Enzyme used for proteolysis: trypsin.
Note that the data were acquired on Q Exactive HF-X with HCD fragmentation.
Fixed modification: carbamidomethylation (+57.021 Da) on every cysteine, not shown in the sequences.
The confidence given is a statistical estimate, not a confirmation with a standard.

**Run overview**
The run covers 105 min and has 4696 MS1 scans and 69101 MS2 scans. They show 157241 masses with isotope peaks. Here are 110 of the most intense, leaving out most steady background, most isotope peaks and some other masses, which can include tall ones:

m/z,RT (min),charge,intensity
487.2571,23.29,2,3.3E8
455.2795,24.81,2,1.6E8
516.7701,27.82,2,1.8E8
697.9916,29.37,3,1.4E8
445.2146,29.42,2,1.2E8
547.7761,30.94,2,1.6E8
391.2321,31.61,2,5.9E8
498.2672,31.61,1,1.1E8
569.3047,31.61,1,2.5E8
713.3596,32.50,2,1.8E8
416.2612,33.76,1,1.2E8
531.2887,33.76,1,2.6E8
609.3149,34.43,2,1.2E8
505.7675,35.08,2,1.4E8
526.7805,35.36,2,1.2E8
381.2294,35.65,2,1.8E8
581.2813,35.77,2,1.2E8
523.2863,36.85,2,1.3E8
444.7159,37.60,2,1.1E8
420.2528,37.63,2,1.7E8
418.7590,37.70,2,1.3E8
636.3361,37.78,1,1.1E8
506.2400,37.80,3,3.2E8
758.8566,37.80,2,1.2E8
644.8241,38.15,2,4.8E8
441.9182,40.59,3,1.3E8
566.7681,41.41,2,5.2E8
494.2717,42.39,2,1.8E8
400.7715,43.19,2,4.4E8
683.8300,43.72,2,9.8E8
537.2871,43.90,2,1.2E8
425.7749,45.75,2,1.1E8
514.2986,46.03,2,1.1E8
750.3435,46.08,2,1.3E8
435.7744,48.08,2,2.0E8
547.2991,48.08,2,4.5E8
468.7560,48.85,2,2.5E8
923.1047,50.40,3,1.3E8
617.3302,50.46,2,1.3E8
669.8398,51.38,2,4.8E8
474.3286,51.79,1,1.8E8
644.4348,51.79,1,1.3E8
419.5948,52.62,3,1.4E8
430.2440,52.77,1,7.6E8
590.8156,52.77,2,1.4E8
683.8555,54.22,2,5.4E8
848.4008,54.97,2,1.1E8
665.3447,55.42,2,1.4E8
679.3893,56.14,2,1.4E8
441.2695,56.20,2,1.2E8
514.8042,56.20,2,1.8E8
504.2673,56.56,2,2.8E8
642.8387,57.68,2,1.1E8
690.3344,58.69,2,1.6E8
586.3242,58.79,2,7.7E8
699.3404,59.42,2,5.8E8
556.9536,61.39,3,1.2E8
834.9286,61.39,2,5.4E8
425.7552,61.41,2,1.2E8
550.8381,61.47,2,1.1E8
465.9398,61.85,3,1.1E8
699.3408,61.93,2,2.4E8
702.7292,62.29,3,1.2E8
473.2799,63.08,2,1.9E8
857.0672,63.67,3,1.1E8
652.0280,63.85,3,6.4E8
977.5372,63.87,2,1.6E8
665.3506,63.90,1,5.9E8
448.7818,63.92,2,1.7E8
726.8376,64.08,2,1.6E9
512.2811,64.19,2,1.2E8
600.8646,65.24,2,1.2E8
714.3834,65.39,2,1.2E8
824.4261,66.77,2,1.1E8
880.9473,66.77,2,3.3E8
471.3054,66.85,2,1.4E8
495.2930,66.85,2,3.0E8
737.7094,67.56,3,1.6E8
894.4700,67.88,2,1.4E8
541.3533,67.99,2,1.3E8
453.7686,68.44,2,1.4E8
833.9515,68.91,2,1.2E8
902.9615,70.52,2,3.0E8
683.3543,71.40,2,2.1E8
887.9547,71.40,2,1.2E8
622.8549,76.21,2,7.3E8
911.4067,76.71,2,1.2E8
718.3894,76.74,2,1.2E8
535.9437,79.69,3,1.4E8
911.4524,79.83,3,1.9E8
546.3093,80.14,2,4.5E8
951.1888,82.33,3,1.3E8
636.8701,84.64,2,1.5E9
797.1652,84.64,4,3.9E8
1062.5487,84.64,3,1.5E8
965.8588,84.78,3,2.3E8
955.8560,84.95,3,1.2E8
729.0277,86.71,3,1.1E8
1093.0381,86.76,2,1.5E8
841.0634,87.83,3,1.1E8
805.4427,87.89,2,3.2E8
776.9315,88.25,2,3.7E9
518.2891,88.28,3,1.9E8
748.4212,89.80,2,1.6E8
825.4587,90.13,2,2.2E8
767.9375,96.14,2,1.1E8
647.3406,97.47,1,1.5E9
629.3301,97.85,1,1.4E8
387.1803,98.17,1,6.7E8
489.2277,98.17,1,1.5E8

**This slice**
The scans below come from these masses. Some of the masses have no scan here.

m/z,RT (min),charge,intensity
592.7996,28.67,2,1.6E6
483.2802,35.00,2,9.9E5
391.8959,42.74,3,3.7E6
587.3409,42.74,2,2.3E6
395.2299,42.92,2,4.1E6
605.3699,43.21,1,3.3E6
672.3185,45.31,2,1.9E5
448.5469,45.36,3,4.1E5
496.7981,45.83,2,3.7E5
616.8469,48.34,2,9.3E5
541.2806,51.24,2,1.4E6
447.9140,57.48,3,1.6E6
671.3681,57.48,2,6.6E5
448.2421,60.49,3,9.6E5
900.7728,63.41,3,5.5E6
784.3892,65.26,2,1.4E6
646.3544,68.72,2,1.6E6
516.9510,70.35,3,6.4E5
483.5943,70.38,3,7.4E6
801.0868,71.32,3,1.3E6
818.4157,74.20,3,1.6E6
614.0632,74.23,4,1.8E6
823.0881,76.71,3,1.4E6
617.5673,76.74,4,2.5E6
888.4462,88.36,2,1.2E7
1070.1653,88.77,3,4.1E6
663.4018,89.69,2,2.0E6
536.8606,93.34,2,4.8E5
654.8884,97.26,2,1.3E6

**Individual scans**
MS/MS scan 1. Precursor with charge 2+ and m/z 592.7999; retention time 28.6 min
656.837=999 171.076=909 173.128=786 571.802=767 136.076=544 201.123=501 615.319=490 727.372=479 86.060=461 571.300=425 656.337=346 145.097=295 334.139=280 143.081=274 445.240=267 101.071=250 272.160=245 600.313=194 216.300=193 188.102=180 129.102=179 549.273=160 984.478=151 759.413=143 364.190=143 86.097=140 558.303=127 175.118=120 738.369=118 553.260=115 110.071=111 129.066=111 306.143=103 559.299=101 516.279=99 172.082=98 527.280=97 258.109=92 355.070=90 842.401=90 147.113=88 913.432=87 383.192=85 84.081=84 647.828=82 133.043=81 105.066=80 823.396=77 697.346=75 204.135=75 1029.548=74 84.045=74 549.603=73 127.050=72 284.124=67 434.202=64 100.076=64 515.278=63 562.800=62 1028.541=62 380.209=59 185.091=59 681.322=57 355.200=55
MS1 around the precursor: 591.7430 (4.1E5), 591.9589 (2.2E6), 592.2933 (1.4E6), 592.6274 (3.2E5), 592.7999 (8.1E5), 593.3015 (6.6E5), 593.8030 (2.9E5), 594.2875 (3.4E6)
Annotated peaks:
y1: 147.113
y4: 445.240
y5: 516.279
y7: 727.372
y7++: 364.190
y8: 842.401
y9: 913.432
y10: 984.478
b2: 201.123
b3: 272.160
y1-H2O: 129.102
a2: 173.128
internal AAD: 258.109
internal ADP: 284.124
immonium K-NH3: 84.081
immonium L/I: 86.097
Candidates, best first: {"SLAADPNAPNSK": "confident"}

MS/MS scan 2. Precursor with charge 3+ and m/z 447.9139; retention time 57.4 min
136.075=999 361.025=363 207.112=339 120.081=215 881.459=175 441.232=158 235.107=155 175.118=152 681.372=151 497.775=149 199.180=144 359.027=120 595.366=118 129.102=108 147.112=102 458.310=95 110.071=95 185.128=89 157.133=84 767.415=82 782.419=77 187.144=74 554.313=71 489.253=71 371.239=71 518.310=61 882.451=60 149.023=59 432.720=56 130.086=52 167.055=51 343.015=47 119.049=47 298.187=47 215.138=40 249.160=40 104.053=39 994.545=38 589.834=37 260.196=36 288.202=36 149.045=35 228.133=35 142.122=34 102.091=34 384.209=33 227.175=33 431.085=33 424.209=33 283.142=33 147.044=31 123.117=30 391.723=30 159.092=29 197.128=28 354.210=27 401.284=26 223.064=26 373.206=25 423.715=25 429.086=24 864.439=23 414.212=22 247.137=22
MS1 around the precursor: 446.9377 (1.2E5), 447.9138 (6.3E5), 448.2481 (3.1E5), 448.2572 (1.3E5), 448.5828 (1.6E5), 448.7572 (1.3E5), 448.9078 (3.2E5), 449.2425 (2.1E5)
Annotated peaks:
y1: 175.118
y2: 288.202
y3: 401.284
y4: 458.310
y5: 595.366
y5++: 298.187
y7: 767.415
y7++: 384.209
y8: 881.459
y8++: 441.232
y9: 994.545
y9++: 497.775
y10++: 554.313
y11++: 589.834
b2: 235.107
y8-NH3: 864.439
y8-NH3++: 432.720
a2: 207.112
internal AL-CO: 157.133
internal AL: 185.128
internal LL-CO: 199.180
internal LL: 227.175
internal LN: 228.133
immonium H: 110.071
immonium Y: 136.075
Candidates, best first: {"YALLNGDHGIIR": "confident"}

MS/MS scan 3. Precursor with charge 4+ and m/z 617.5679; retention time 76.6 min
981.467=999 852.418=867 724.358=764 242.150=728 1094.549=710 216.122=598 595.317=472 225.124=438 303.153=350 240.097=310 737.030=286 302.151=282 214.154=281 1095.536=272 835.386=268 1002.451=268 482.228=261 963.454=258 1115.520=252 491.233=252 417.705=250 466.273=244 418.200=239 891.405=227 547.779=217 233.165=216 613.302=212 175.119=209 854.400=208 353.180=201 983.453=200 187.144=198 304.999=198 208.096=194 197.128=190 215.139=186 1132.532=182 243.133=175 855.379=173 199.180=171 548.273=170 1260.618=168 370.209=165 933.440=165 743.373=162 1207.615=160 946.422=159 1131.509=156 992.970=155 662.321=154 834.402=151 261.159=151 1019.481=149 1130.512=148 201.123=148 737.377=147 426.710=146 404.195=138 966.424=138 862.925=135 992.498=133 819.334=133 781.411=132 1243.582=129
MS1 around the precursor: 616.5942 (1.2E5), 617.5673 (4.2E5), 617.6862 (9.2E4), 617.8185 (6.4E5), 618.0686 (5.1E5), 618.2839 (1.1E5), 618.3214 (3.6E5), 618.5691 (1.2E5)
Annotated peaks: -
Candidates, best first: unidentified

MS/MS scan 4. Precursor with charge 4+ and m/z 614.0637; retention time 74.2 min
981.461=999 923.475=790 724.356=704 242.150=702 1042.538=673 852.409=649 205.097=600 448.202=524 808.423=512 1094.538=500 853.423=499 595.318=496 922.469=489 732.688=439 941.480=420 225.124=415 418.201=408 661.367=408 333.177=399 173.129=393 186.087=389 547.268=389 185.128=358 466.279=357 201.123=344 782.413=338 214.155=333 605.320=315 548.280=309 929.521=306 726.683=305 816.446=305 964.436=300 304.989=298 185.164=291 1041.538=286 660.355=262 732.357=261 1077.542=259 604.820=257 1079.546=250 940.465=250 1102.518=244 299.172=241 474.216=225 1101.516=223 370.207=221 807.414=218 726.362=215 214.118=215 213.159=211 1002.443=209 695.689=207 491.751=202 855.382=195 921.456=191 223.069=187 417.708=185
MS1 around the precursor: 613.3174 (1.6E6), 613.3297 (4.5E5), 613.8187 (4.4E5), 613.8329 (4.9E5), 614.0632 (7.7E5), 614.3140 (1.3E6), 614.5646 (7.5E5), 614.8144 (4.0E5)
Annotated peaks:
y3: 466.279
y4: 595.318
y5: 724.356
y6: 852.409
y7: 981.461
y8: 1094.538
y16++: 1042.538
b2: 242.150
b3: 370.207
b8++: 491.751
y6-H2O++: 417.708
y6-NH3++: 418.201
y7-NH3: 964.436
y8-NH3: 1077.542
b2-NH3: 225.124
b9-H2O++: 548.280
b15-NH3++: 921.456
a2: 214.155
Candidates, best first: {"LQQLFNHTMFVLEQEEYRK": "confident"}

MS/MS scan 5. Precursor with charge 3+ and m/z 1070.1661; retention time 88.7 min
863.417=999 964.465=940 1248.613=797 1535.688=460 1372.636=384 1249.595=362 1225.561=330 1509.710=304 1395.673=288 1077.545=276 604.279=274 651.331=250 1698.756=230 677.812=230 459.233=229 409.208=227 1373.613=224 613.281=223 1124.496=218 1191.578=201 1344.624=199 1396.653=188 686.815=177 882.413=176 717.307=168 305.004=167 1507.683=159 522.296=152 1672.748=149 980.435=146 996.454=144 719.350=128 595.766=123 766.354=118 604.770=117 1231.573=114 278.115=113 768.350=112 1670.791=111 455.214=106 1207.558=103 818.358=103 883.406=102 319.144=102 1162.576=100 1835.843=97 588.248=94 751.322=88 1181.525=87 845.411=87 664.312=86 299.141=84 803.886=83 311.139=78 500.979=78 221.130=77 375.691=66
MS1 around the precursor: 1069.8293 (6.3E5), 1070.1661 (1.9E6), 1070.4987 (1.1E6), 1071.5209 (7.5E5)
Annotated peaks:
y3: 409.208
y4: 522.296
y5: 651.331
y6: 766.354
y7: 863.417
y8: 964.465
y9: 1077.545
y10: 1191.578
y11: 1248.613
y12: 1395.673
y13: 1509.710
y15: 1835.843
b4: 459.233
b6: 719.350
b7: 882.413
b8: 996.454
b9: 1124.496
b10: 1225.561
b10++: 613.281
b11: 1372.636
b11++: 686.815
b12: 1535.688
b12++: 768.350
b13: 1698.756
b15++: 980.435
y7-H2O: 845.411
y11-NH3: 1231.573
b10-H2O: 1207.558
b10-H2O++: 604.279
b10-NH3++: 604.770
b11-H2O++: 677.812
internal YN: 278.115
internal FY: 311.139
internal PDEL: 455.214
internal FYYN: 588.248
internal PDELFD: 717.307
Candidates, best first: {"STNRPYYNQTFYYNFGNITPDELFDK isolated at M+1": "confident"}

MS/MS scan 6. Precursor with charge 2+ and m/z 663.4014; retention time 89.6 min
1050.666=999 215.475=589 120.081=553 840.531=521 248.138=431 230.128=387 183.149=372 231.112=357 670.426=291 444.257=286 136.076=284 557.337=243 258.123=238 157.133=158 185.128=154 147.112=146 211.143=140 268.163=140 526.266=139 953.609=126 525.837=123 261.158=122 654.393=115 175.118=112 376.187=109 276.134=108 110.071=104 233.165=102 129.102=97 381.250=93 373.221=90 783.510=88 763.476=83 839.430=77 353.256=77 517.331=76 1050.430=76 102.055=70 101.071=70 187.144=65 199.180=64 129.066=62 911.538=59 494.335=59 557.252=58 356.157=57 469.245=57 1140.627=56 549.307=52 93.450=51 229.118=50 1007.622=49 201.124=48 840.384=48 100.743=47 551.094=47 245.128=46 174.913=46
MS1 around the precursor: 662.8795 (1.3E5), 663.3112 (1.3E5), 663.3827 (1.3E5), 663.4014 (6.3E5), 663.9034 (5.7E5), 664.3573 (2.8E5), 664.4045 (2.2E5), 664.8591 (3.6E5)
Annotated peaks:
y1: 175.118
y3: 373.221
y4: 444.257
y5: 557.337
y6: 670.426
y7: 783.510
y8: 840.531
y9: 953.609
y10: 1050.666
y10++: 525.837
b2: 276.134
b2-H2O: 258.123
b3-NH3: 356.157
b4-NH3: 469.245
b5-NH3: 526.266
a1: 101.071
a2: 248.138
precursor-H2O++: 654.393
internal LA-CO: 157.133
internal PI-CO: 183.149
internal LA: 185.128
internal PI: 211.143
internal FP: 245.128
internal PIG: 268.163
internal PIGL: 381.250
internal PIGLI: 494.335
immonium F: 120.081
Candidates, best first: {"QFPIGLILAPTR": "confident"}

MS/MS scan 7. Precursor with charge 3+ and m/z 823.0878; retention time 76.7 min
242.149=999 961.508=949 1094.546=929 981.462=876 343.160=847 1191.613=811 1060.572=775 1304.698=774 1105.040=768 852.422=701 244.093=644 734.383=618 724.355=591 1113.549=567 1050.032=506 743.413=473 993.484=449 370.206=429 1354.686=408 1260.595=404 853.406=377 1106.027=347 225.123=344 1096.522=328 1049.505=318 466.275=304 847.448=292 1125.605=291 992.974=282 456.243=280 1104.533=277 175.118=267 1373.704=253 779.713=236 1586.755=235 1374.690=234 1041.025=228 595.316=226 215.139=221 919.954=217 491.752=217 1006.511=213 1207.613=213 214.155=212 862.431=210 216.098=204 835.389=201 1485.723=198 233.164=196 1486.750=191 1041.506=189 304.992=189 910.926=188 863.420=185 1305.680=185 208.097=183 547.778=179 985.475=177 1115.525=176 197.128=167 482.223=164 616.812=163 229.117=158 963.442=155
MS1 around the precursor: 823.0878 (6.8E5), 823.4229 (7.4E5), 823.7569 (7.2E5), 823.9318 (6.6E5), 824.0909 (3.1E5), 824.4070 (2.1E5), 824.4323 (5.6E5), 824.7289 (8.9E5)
Annotated peaks: -
Candidates, best first: no reliable match

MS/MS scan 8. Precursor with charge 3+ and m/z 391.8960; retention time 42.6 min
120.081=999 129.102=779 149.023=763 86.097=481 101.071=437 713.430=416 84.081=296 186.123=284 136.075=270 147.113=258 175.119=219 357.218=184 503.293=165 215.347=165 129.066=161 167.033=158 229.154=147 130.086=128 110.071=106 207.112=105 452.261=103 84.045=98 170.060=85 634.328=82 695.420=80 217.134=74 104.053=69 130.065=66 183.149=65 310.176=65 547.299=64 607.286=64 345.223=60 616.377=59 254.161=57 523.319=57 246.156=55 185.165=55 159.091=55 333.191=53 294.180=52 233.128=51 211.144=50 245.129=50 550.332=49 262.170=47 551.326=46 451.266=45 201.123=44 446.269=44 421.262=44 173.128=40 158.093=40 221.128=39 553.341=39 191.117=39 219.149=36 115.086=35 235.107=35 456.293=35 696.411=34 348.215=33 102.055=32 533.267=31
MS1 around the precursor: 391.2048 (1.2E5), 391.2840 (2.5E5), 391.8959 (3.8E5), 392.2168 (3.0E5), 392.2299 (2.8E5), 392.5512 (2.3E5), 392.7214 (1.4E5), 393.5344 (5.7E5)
Annotated peaks:
y1: 175.119
y2: 246.156
y3: 345.223
y4: 446.269
y5: 503.293
y6: 616.377
y7: 713.430
y7++: 357.218
y8++: 421.262
b2: 129.066
y1-NH3: 158.093
y7-H2O: 695.420
y7-H2O++: 348.215
a2: 101.071
internal TV-CO: 173.128
internal PL-CO: 183.149
internal GK: 186.123
internal TV: 201.123
internal PL: 211.144
internal FGK: 333.191
immonium K-NH3: 84.081
immonium L/I: 86.097
immonium F: 120.081
Candidates, best first: {"GAFGKPLGTVAR": "confident"}

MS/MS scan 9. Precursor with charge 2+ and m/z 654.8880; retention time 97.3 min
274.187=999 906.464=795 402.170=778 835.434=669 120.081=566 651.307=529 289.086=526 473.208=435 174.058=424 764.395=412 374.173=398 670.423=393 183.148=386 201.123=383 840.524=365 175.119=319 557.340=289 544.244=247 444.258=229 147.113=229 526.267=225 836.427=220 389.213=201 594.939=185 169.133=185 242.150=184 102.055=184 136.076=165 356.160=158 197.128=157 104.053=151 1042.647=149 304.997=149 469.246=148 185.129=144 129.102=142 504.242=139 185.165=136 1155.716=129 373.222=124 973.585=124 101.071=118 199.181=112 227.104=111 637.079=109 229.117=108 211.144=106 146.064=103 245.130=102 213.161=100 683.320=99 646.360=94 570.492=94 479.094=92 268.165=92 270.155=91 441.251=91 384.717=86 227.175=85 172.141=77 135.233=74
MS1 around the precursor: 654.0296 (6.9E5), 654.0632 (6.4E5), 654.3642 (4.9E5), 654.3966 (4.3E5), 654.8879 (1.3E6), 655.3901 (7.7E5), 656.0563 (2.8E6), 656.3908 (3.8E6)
Relative to scan 6, the neutral mass is about 17.03 Da lighter. Shared peaks include that scan's y1, y3, y4, y5, y6 and y8.
Annotated peaks:
y1: 175.119
y3: 373.222
y4: 444.258
y5: 557.340
y6: 670.423
y8: 840.524
b3: 356.160
b4: 469.246
b5: 526.267
a4: 441.251
immonium Q: 101.071
immonium F: 120.081
Candidates, best first: {"(pyro)-QFPIGLILAPTR": "confident"}

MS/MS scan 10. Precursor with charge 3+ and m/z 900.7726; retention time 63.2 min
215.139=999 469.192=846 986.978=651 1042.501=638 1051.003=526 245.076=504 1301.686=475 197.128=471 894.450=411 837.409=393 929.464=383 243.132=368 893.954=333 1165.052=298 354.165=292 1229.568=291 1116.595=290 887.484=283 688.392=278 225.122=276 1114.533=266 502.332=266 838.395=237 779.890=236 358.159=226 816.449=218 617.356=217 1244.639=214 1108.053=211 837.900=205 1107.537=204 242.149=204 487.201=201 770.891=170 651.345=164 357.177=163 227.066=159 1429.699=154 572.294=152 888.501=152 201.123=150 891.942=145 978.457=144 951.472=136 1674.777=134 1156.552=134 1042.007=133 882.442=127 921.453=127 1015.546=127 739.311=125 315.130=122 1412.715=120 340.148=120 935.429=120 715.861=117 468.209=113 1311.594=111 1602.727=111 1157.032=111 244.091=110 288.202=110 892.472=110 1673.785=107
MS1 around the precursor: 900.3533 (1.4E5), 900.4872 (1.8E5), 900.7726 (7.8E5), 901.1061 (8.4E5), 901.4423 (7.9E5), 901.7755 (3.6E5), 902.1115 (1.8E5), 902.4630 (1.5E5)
Annotated peaks:
y4: 502.332
y5: 617.356
y6: 688.392
y7: 816.449
y8: 887.484
y9: 1015.546
y10: 1116.595
y12: 1244.639
y13: 1301.686
y13++: 651.345
y15++: 779.890
y16: 1673.785
y16++: 837.409
y17++: 893.954
y18++: 929.464
y19++: 986.978
y20++: 1051.003
y21++: 1107.537
y22++: 1165.052
y23++: 1229.568
b2: 243.132
b4: 487.201
y14-NH3: 1412.715
y15-H2O++: 770.891
y19-NH3++: 978.457
y20-H2O++: 1042.007
y20-NH3++: 1042.501
y22-NH3++: 1156.552
b2-H2O: 225.122
b3-H2O: 354.165
b4-H2O: 469.192
a2: 215.139
internal ED-H2O: 227.066
internal LQ: 242.149
internal QD: 244.091
internal ED: 245.076
internal QDA: 315.130
internal LED-H2O: 340.148
internal LED: 358.159
y17++ isotope: 894.450
y16 isotope: 1674.777
Candidates, best first: {"ELEDLQDALDEQGGATQAQADLNKK": "confident"}

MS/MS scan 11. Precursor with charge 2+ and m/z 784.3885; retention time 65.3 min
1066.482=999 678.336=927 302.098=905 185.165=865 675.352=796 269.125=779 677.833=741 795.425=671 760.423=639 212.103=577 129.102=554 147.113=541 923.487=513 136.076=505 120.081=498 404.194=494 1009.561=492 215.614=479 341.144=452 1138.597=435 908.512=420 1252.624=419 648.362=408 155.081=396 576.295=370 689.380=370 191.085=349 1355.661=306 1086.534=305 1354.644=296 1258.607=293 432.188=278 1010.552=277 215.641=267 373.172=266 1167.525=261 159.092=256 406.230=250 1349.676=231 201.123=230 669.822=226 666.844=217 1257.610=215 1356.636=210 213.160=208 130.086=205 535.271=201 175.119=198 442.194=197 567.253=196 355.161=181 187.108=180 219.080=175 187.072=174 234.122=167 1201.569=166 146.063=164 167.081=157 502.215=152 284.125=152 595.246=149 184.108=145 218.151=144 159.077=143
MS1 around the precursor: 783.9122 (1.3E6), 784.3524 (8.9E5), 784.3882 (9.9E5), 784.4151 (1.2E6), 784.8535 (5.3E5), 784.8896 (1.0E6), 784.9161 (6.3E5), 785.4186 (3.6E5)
Annotated peaks:
y1: 147.113
y2: 218.151
y4: 406.230
y5: 535.271
y6: 648.362
y7: 795.425
y8: 908.512
y9: 1009.561
y10: 1138.597
y11: 1252.624
y12: 1349.676
y12++: 675.352
b2: 219.080
y1-H2O: 129.102
y1-NH3: 130.086
y2-NH3: 201.123
y12-NH3++: 666.844
a2: 191.085
internal PNE: 341.144
internal PNET: 442.194
immonium F: 120.081
Candidates, best first: {"MSPNETLFLESTAK": "confident"}

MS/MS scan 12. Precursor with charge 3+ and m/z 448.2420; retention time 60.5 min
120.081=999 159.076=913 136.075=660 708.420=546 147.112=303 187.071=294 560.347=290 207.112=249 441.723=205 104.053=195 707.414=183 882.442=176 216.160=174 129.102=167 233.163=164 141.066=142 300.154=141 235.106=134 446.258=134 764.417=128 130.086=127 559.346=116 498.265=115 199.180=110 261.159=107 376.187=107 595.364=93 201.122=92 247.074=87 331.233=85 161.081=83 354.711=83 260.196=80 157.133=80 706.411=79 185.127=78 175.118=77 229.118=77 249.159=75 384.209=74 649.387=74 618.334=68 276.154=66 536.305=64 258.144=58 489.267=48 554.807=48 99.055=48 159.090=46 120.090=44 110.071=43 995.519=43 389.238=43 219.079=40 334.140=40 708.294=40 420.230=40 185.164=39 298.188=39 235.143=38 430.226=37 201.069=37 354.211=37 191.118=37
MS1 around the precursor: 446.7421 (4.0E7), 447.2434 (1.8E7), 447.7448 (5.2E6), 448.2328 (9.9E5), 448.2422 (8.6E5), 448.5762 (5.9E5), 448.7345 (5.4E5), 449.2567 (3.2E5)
Relative to scan 2, this peptide measures about 0.98 Da heavier. Shared peaks include scan 2's b2, y1, y5, y5++ and y7++. Moved by the same mass, divided by the ion's charge: scan 2's y8 to 882.442, y8++ to 441.723, y9 to 995.519, y9++ to 498.265, y10++ to 554.807.
Annotated peaks:
y1: 175.118
y5: 595.364
y5++: 298.188
y7++: 384.209
y8: 882.442
y8++: 441.723
y9: 995.519
y9++: 498.265
y10++: 554.807
b2: 235.106
y9-H2O++: 489.267
a2: 207.112
immonium H: 110.071
immonium Y: 136.075
Candidates, best first: {"YALLN(deam)GDHGIIR": "likely"}

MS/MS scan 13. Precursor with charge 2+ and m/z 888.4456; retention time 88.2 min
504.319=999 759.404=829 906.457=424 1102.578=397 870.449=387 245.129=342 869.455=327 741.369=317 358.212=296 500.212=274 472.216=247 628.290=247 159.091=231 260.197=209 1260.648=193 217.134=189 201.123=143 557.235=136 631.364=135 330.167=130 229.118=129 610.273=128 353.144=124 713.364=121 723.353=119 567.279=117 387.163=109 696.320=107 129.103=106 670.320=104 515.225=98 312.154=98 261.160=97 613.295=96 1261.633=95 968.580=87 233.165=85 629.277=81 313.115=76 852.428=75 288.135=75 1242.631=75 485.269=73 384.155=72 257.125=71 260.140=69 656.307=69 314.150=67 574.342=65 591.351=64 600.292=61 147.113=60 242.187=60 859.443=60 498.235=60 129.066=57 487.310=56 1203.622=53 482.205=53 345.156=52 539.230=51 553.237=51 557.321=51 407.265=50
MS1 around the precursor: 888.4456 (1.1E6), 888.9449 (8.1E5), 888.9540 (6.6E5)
Annotated peaks:
y1: 147.113
y5: 567.279
y6: 696.320
y8: 906.457
y10: 1102.578
y11: 1203.622
y12: 1260.648
b2: 229.118
b3: 330.167
y1-H2O: 129.103
y12-H2O: 1242.631
b3-H2O: 312.154
b4-H2O: 498.235
b6-H2O: 656.307
b8-H2O: 852.428
a2: 201.123
internal TWG: 345.156
internal PVPL: 407.265
immonium W: 159.091
Candidates, best first: {"DLTWGTPVPLEGFTDK": "confident"}

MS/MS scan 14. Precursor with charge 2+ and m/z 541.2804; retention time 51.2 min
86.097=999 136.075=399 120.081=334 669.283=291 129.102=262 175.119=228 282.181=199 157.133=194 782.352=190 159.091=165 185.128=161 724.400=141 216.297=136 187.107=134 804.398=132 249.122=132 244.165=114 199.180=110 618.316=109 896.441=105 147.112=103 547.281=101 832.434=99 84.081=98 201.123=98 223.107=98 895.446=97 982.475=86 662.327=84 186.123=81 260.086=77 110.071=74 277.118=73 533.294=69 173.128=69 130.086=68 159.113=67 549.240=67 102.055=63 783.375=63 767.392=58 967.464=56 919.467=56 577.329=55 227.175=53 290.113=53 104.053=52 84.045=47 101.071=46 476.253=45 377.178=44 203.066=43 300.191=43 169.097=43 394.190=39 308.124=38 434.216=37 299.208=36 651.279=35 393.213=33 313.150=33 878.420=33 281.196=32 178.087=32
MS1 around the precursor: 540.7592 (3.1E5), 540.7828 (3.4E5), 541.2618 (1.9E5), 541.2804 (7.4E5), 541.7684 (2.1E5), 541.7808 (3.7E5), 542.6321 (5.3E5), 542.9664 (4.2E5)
Annotated peaks:
y1: 175.119
y3: 377.178
y5: 669.283
y7: 895.446
y8: 982.475
b2: 187.107
b3: 300.191
y5-H2O: 651.279
y7-NH3: 878.420
b2-H2O: 169.097
b3-H2O: 282.181
a2: 159.113
internal SL-CO: 173.128
internal LI-CO: 199.180
internal SL: 201.123
internal SD: 203.066
internal LI: 227.175
immonium E-H2O: 84.045
immonium L/I: 86.097
immonium E: 102.055
immonium Y: 136.075
y7 isotope: 896.441
Candidates, best first: {"VSLIEYSDR": "possible", "VSILEYSDR": "possible"}
The I/L forms fit the peaks equally well.

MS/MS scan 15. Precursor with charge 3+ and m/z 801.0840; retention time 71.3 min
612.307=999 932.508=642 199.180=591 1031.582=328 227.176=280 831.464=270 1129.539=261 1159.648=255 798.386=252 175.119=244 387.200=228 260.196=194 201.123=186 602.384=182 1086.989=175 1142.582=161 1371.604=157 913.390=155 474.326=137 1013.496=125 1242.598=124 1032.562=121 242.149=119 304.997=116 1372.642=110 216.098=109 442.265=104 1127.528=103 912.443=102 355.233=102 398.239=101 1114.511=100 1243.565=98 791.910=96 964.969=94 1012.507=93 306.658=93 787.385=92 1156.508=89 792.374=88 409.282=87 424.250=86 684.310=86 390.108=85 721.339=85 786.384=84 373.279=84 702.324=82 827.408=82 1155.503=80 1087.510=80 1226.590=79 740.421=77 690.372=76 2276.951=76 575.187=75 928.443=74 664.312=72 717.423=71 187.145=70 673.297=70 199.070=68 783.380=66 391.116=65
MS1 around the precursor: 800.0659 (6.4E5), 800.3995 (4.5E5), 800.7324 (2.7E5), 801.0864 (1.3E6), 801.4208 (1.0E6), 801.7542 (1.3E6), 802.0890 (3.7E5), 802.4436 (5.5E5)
Annotated peaks:
y2: 260.196
y3: 373.279
y3++: 187.145
y4: 474.326
y6: 602.384
y7: 717.423
y8: 831.464
y9: 932.508
y10: 1031.582
y11: 1159.648
b2: 227.176
b3: 355.233
b4: 442.265
b7: 740.421
b10: 1129.539
b11: 1242.598
b4-H2O: 424.250
a2: 199.180
internal NCD: 390.108
Candidates, best first: {"ILQSLGQNCDIQVTNDGATILK": "confident"}

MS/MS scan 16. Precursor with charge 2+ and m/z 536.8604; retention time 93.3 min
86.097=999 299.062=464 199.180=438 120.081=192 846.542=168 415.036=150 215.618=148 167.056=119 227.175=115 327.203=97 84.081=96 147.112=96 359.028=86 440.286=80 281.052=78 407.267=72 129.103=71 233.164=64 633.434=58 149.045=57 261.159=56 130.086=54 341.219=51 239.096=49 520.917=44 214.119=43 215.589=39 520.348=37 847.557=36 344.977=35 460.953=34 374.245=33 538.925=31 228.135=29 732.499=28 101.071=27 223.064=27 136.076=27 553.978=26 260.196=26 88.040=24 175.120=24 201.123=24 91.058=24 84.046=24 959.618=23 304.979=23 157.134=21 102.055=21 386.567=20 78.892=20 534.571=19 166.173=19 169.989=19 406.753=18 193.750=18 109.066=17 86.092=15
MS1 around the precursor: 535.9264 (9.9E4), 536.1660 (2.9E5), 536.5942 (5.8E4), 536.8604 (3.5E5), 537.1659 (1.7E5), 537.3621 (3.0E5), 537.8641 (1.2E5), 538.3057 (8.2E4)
Annotated peaks:
y1: 147.112
y2: 260.196
y3: 407.267
y4: 520.348
y5: 633.434
y6: 732.499
y7: 846.542
y8: 959.618
b2: 227.175
b3: 341.219
b4: 440.286
y1-H2O: 129.103
y1-NH3: 130.086
a2: 199.180
internal NV: 214.119
internal IN: 228.135
internal LF-CO: 233.164
internal LF: 261.159
internal INV: 327.203
internal LLF: 374.245
immonium K-NH3: 84.081
immonium L/I: 86.097
immonium F: 120.081
Candidates, best first: {"IINVLLFIK": "confident"}

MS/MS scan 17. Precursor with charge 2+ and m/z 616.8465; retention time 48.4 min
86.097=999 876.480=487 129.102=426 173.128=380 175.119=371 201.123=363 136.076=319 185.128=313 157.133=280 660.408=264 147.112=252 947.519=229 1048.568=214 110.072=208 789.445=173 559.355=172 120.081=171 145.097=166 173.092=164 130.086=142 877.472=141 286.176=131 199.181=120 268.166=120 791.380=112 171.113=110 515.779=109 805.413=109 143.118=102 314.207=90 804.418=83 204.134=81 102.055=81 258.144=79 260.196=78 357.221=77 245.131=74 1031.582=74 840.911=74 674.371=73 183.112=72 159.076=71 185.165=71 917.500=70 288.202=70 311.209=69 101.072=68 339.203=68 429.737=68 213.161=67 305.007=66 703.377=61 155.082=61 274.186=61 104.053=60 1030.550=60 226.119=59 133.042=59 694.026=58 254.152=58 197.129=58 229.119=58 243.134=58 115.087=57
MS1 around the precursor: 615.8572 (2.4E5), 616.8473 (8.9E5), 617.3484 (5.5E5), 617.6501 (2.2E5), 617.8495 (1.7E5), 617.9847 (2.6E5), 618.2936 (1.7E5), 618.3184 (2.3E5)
Annotated peaks:
y1: 175.119
y2: 288.202
y5: 559.355
y6: 660.408
y7: 789.445
y8: 876.480
y9: 947.519
y10: 1048.568
b2: 185.128
b3: 286.176
y8-H2O++: 429.737
y10-H2O: 1030.550
y10-H2O++: 515.779
b3-H2O: 268.166
b4-H2O: 339.203
a2: 157.133
internal AT-CO: 145.097
internal AT-H2O: 155.082
internal AS: 159.076
internal AT: 173.092
immonium L/I: 86.097
immonium E: 102.055
Candidates, best first: {"LATASETGTLIR": "confident"}

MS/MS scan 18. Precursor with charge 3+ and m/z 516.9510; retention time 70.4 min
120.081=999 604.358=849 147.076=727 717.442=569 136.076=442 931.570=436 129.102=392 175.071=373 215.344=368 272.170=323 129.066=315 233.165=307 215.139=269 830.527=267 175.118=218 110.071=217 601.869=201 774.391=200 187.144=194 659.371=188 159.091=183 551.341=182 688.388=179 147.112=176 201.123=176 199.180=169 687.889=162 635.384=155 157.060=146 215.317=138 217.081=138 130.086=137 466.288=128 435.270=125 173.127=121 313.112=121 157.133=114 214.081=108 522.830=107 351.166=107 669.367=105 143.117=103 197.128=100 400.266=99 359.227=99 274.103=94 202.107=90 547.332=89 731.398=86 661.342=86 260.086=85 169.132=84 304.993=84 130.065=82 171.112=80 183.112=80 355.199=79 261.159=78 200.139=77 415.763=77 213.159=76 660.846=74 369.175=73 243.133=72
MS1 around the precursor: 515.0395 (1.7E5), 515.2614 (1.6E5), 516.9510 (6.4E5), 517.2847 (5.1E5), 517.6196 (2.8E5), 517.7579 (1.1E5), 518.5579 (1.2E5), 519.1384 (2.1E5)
Annotated peaks:
y1: 175.118
y2: 272.170
y3: 400.266
y4: 547.332
y5: 604.358
y6: 717.442
y6++: 359.227
y7: 830.527
y7++: 415.763
y8: 931.570
y8++: 466.288
y9++: 522.830
y10++: 551.341
y11++: 601.869
y12++: 659.371
y13++: 687.889
y14++: 731.398
b2: 175.071
b2-H2O: 157.060
b3-H2O: 214.081
a2: 147.076
internal GL-CO: 143.117
internal GL: 171.112
internal LT-CO: 187.144
internal LT-H2O: 197.128
internal LT: 215.139
internal DT: 217.081
internal SGD: 260.086
internal GDT: 274.103
immonium F: 120.081
y13++ isotope: 688.388
Candidates, best first: {"SSGDTGLTLLGFKPR": "confident"}

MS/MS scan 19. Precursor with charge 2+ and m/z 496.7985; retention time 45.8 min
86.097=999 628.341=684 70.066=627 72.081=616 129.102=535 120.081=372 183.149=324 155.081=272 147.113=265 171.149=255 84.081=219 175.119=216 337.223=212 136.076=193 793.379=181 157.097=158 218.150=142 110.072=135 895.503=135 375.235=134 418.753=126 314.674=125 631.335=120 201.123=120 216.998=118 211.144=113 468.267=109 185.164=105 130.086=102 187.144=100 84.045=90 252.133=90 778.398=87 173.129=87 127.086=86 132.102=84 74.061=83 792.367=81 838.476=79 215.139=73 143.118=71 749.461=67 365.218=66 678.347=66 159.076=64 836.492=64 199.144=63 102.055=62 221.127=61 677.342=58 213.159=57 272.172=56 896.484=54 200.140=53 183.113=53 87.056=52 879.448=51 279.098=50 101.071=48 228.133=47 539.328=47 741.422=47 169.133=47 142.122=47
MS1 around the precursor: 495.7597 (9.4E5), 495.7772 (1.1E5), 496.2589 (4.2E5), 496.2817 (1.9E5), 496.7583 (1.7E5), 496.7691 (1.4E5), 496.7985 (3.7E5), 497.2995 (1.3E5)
Annotated peaks:
y1: 147.113
y2: 218.150
y5: 539.328
y7: 749.461
y7++: 375.235
y8: 836.492
y8++: 418.753
b2: 157.097
y1-NH3: 130.086
y2-H2O: 200.140
y2-NH3: 201.123
a2: 129.102
internal PL-CO: 183.149
internal PL: 211.144
immonium P: 70.066
immonium V: 72.081
immonium K-NH3: 84.081
immonium L/I: 86.097
immonium H: 110.072
Candidates, best first: {"GVSPLHLAAK": "confident"}

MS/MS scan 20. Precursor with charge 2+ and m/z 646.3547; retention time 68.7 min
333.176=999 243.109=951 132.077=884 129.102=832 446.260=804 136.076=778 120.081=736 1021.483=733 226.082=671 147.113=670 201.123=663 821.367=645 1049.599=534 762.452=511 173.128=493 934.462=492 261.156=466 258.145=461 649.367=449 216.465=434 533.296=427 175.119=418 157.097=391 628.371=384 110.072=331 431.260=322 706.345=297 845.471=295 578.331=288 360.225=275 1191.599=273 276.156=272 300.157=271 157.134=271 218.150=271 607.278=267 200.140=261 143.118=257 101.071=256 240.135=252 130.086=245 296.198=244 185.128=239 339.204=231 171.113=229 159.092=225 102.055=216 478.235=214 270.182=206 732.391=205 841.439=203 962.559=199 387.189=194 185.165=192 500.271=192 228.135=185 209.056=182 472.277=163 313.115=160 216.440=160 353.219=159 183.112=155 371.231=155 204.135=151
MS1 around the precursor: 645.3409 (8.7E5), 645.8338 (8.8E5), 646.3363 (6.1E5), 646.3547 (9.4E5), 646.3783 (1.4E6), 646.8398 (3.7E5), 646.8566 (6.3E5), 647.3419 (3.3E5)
Annotated peaks:
y1: 147.113
y2: 204.135
y3: 261.156
y4: 360.225
y5: 431.260
y6: 578.331
y7: 649.367
y8: 762.452
y10: 962.559
y11: 1049.599
b2: 243.109
y1-H2O: 129.102
y1-NH3: 130.086
b2-NH3: 226.082
b3-NH3: 313.115
internal AVG: 228.135
immonium Q: 101.071
immonium F: 120.081
Candidates, best first: {"NQSSIIAFAVGGK": "confident"}

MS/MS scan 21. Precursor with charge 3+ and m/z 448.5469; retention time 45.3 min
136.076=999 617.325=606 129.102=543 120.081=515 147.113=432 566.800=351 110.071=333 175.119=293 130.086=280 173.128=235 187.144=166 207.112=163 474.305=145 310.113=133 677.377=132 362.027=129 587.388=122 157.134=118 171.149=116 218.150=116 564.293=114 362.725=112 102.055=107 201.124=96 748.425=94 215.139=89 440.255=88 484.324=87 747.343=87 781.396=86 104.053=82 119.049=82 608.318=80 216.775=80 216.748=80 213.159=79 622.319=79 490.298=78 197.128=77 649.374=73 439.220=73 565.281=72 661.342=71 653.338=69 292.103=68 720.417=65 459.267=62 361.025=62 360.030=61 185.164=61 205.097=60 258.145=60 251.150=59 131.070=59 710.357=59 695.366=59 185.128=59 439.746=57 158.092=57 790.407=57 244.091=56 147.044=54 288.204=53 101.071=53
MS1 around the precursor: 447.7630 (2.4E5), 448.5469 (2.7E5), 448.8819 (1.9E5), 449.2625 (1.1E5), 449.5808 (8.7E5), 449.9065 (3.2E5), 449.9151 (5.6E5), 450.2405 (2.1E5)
Annotated peaks:
y1: 147.113
y3: 439.220
y5: 653.338
y6: 790.407
y1-H2O: 129.102
y1-NH3: 130.086
y2-H2O: 258.145
immonium E: 102.055
immonium H: 110.071
immonium F: 120.081
immonium Y: 136.076
Candidates, best first: {"YNEFHTLYEK": "probable"}

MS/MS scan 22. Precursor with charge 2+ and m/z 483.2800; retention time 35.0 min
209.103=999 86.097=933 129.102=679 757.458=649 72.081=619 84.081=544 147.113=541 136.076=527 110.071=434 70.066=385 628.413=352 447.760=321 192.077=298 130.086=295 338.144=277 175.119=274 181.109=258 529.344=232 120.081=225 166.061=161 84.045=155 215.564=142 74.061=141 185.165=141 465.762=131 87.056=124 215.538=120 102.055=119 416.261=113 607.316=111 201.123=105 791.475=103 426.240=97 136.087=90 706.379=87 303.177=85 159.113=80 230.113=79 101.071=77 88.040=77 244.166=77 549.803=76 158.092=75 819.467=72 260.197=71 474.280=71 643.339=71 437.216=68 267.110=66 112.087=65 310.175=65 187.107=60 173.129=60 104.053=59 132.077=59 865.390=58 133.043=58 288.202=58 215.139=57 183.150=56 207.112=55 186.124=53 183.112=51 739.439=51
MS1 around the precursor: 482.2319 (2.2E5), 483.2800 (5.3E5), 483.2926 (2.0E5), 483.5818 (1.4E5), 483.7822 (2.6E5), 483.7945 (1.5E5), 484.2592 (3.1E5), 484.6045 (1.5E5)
Annotated peaks:
y1: 175.119
y3: 303.177
y4: 416.261
y5: 529.344
y6: 628.413
y7: 757.458
y8++: 447.760
b2: 209.103
b3: 338.144
b4: 437.216
y1-NH3: 158.092
y7-H2O: 739.439
a2: 181.109
internal HE: 267.110
immonium V: 72.081
immonium E-H2O: 84.045
immonium L/I: 86.097
immonium E: 102.055
immonium H: 110.071
immonium R-NH3: 112.087
Candidates, best first: {"AHEVLLAGR": "confident"}

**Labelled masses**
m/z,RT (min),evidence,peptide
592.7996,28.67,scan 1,SLAADPNAPNSK
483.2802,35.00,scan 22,AHEVLLAGR
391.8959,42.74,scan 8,GAFGKPLGTVAR
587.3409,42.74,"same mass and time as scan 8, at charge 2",GAFGKPLGTVAR
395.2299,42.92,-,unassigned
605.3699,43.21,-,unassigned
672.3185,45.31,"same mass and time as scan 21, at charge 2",YNEFHTLYEK
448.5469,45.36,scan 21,YNEFHTLYEK
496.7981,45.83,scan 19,GVSPLHLAAK
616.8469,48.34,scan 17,LATASETGTLIR
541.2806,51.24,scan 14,VSLIEYSDR (I or L uncertain)
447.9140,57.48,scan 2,YALLNGDHGIIR
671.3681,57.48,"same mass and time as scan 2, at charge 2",YALLNGDHGIIR
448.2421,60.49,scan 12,YALLN(deam)GDHGIIR (uncertain)
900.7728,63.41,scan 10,ELEDLQDALDEQGGATQAQADLNKK
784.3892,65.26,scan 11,MSPNETLFLESTAK
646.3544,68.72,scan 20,NQSSIIAFAVGGK
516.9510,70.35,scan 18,SSGDTGLTLLGFKPR
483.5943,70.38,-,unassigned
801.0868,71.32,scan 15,ILQSLGQNCDIQVTNDGATILK
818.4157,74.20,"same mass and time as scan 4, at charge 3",LQQLFNHTMFVLEQEEYRK
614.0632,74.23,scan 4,LQQLFNHTMFVLEQEEYRK
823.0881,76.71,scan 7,unassigned
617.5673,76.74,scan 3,unassigned
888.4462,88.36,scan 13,DLTWGTPVPLEGFTDK
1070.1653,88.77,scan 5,STNRPYYNQTFYYNFGNITPDELFDK isolated at M+1
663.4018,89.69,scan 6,QFPIGLILAPTR
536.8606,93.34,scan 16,IINVLLFIK
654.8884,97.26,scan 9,(pyro)-QFPIGLILAPTR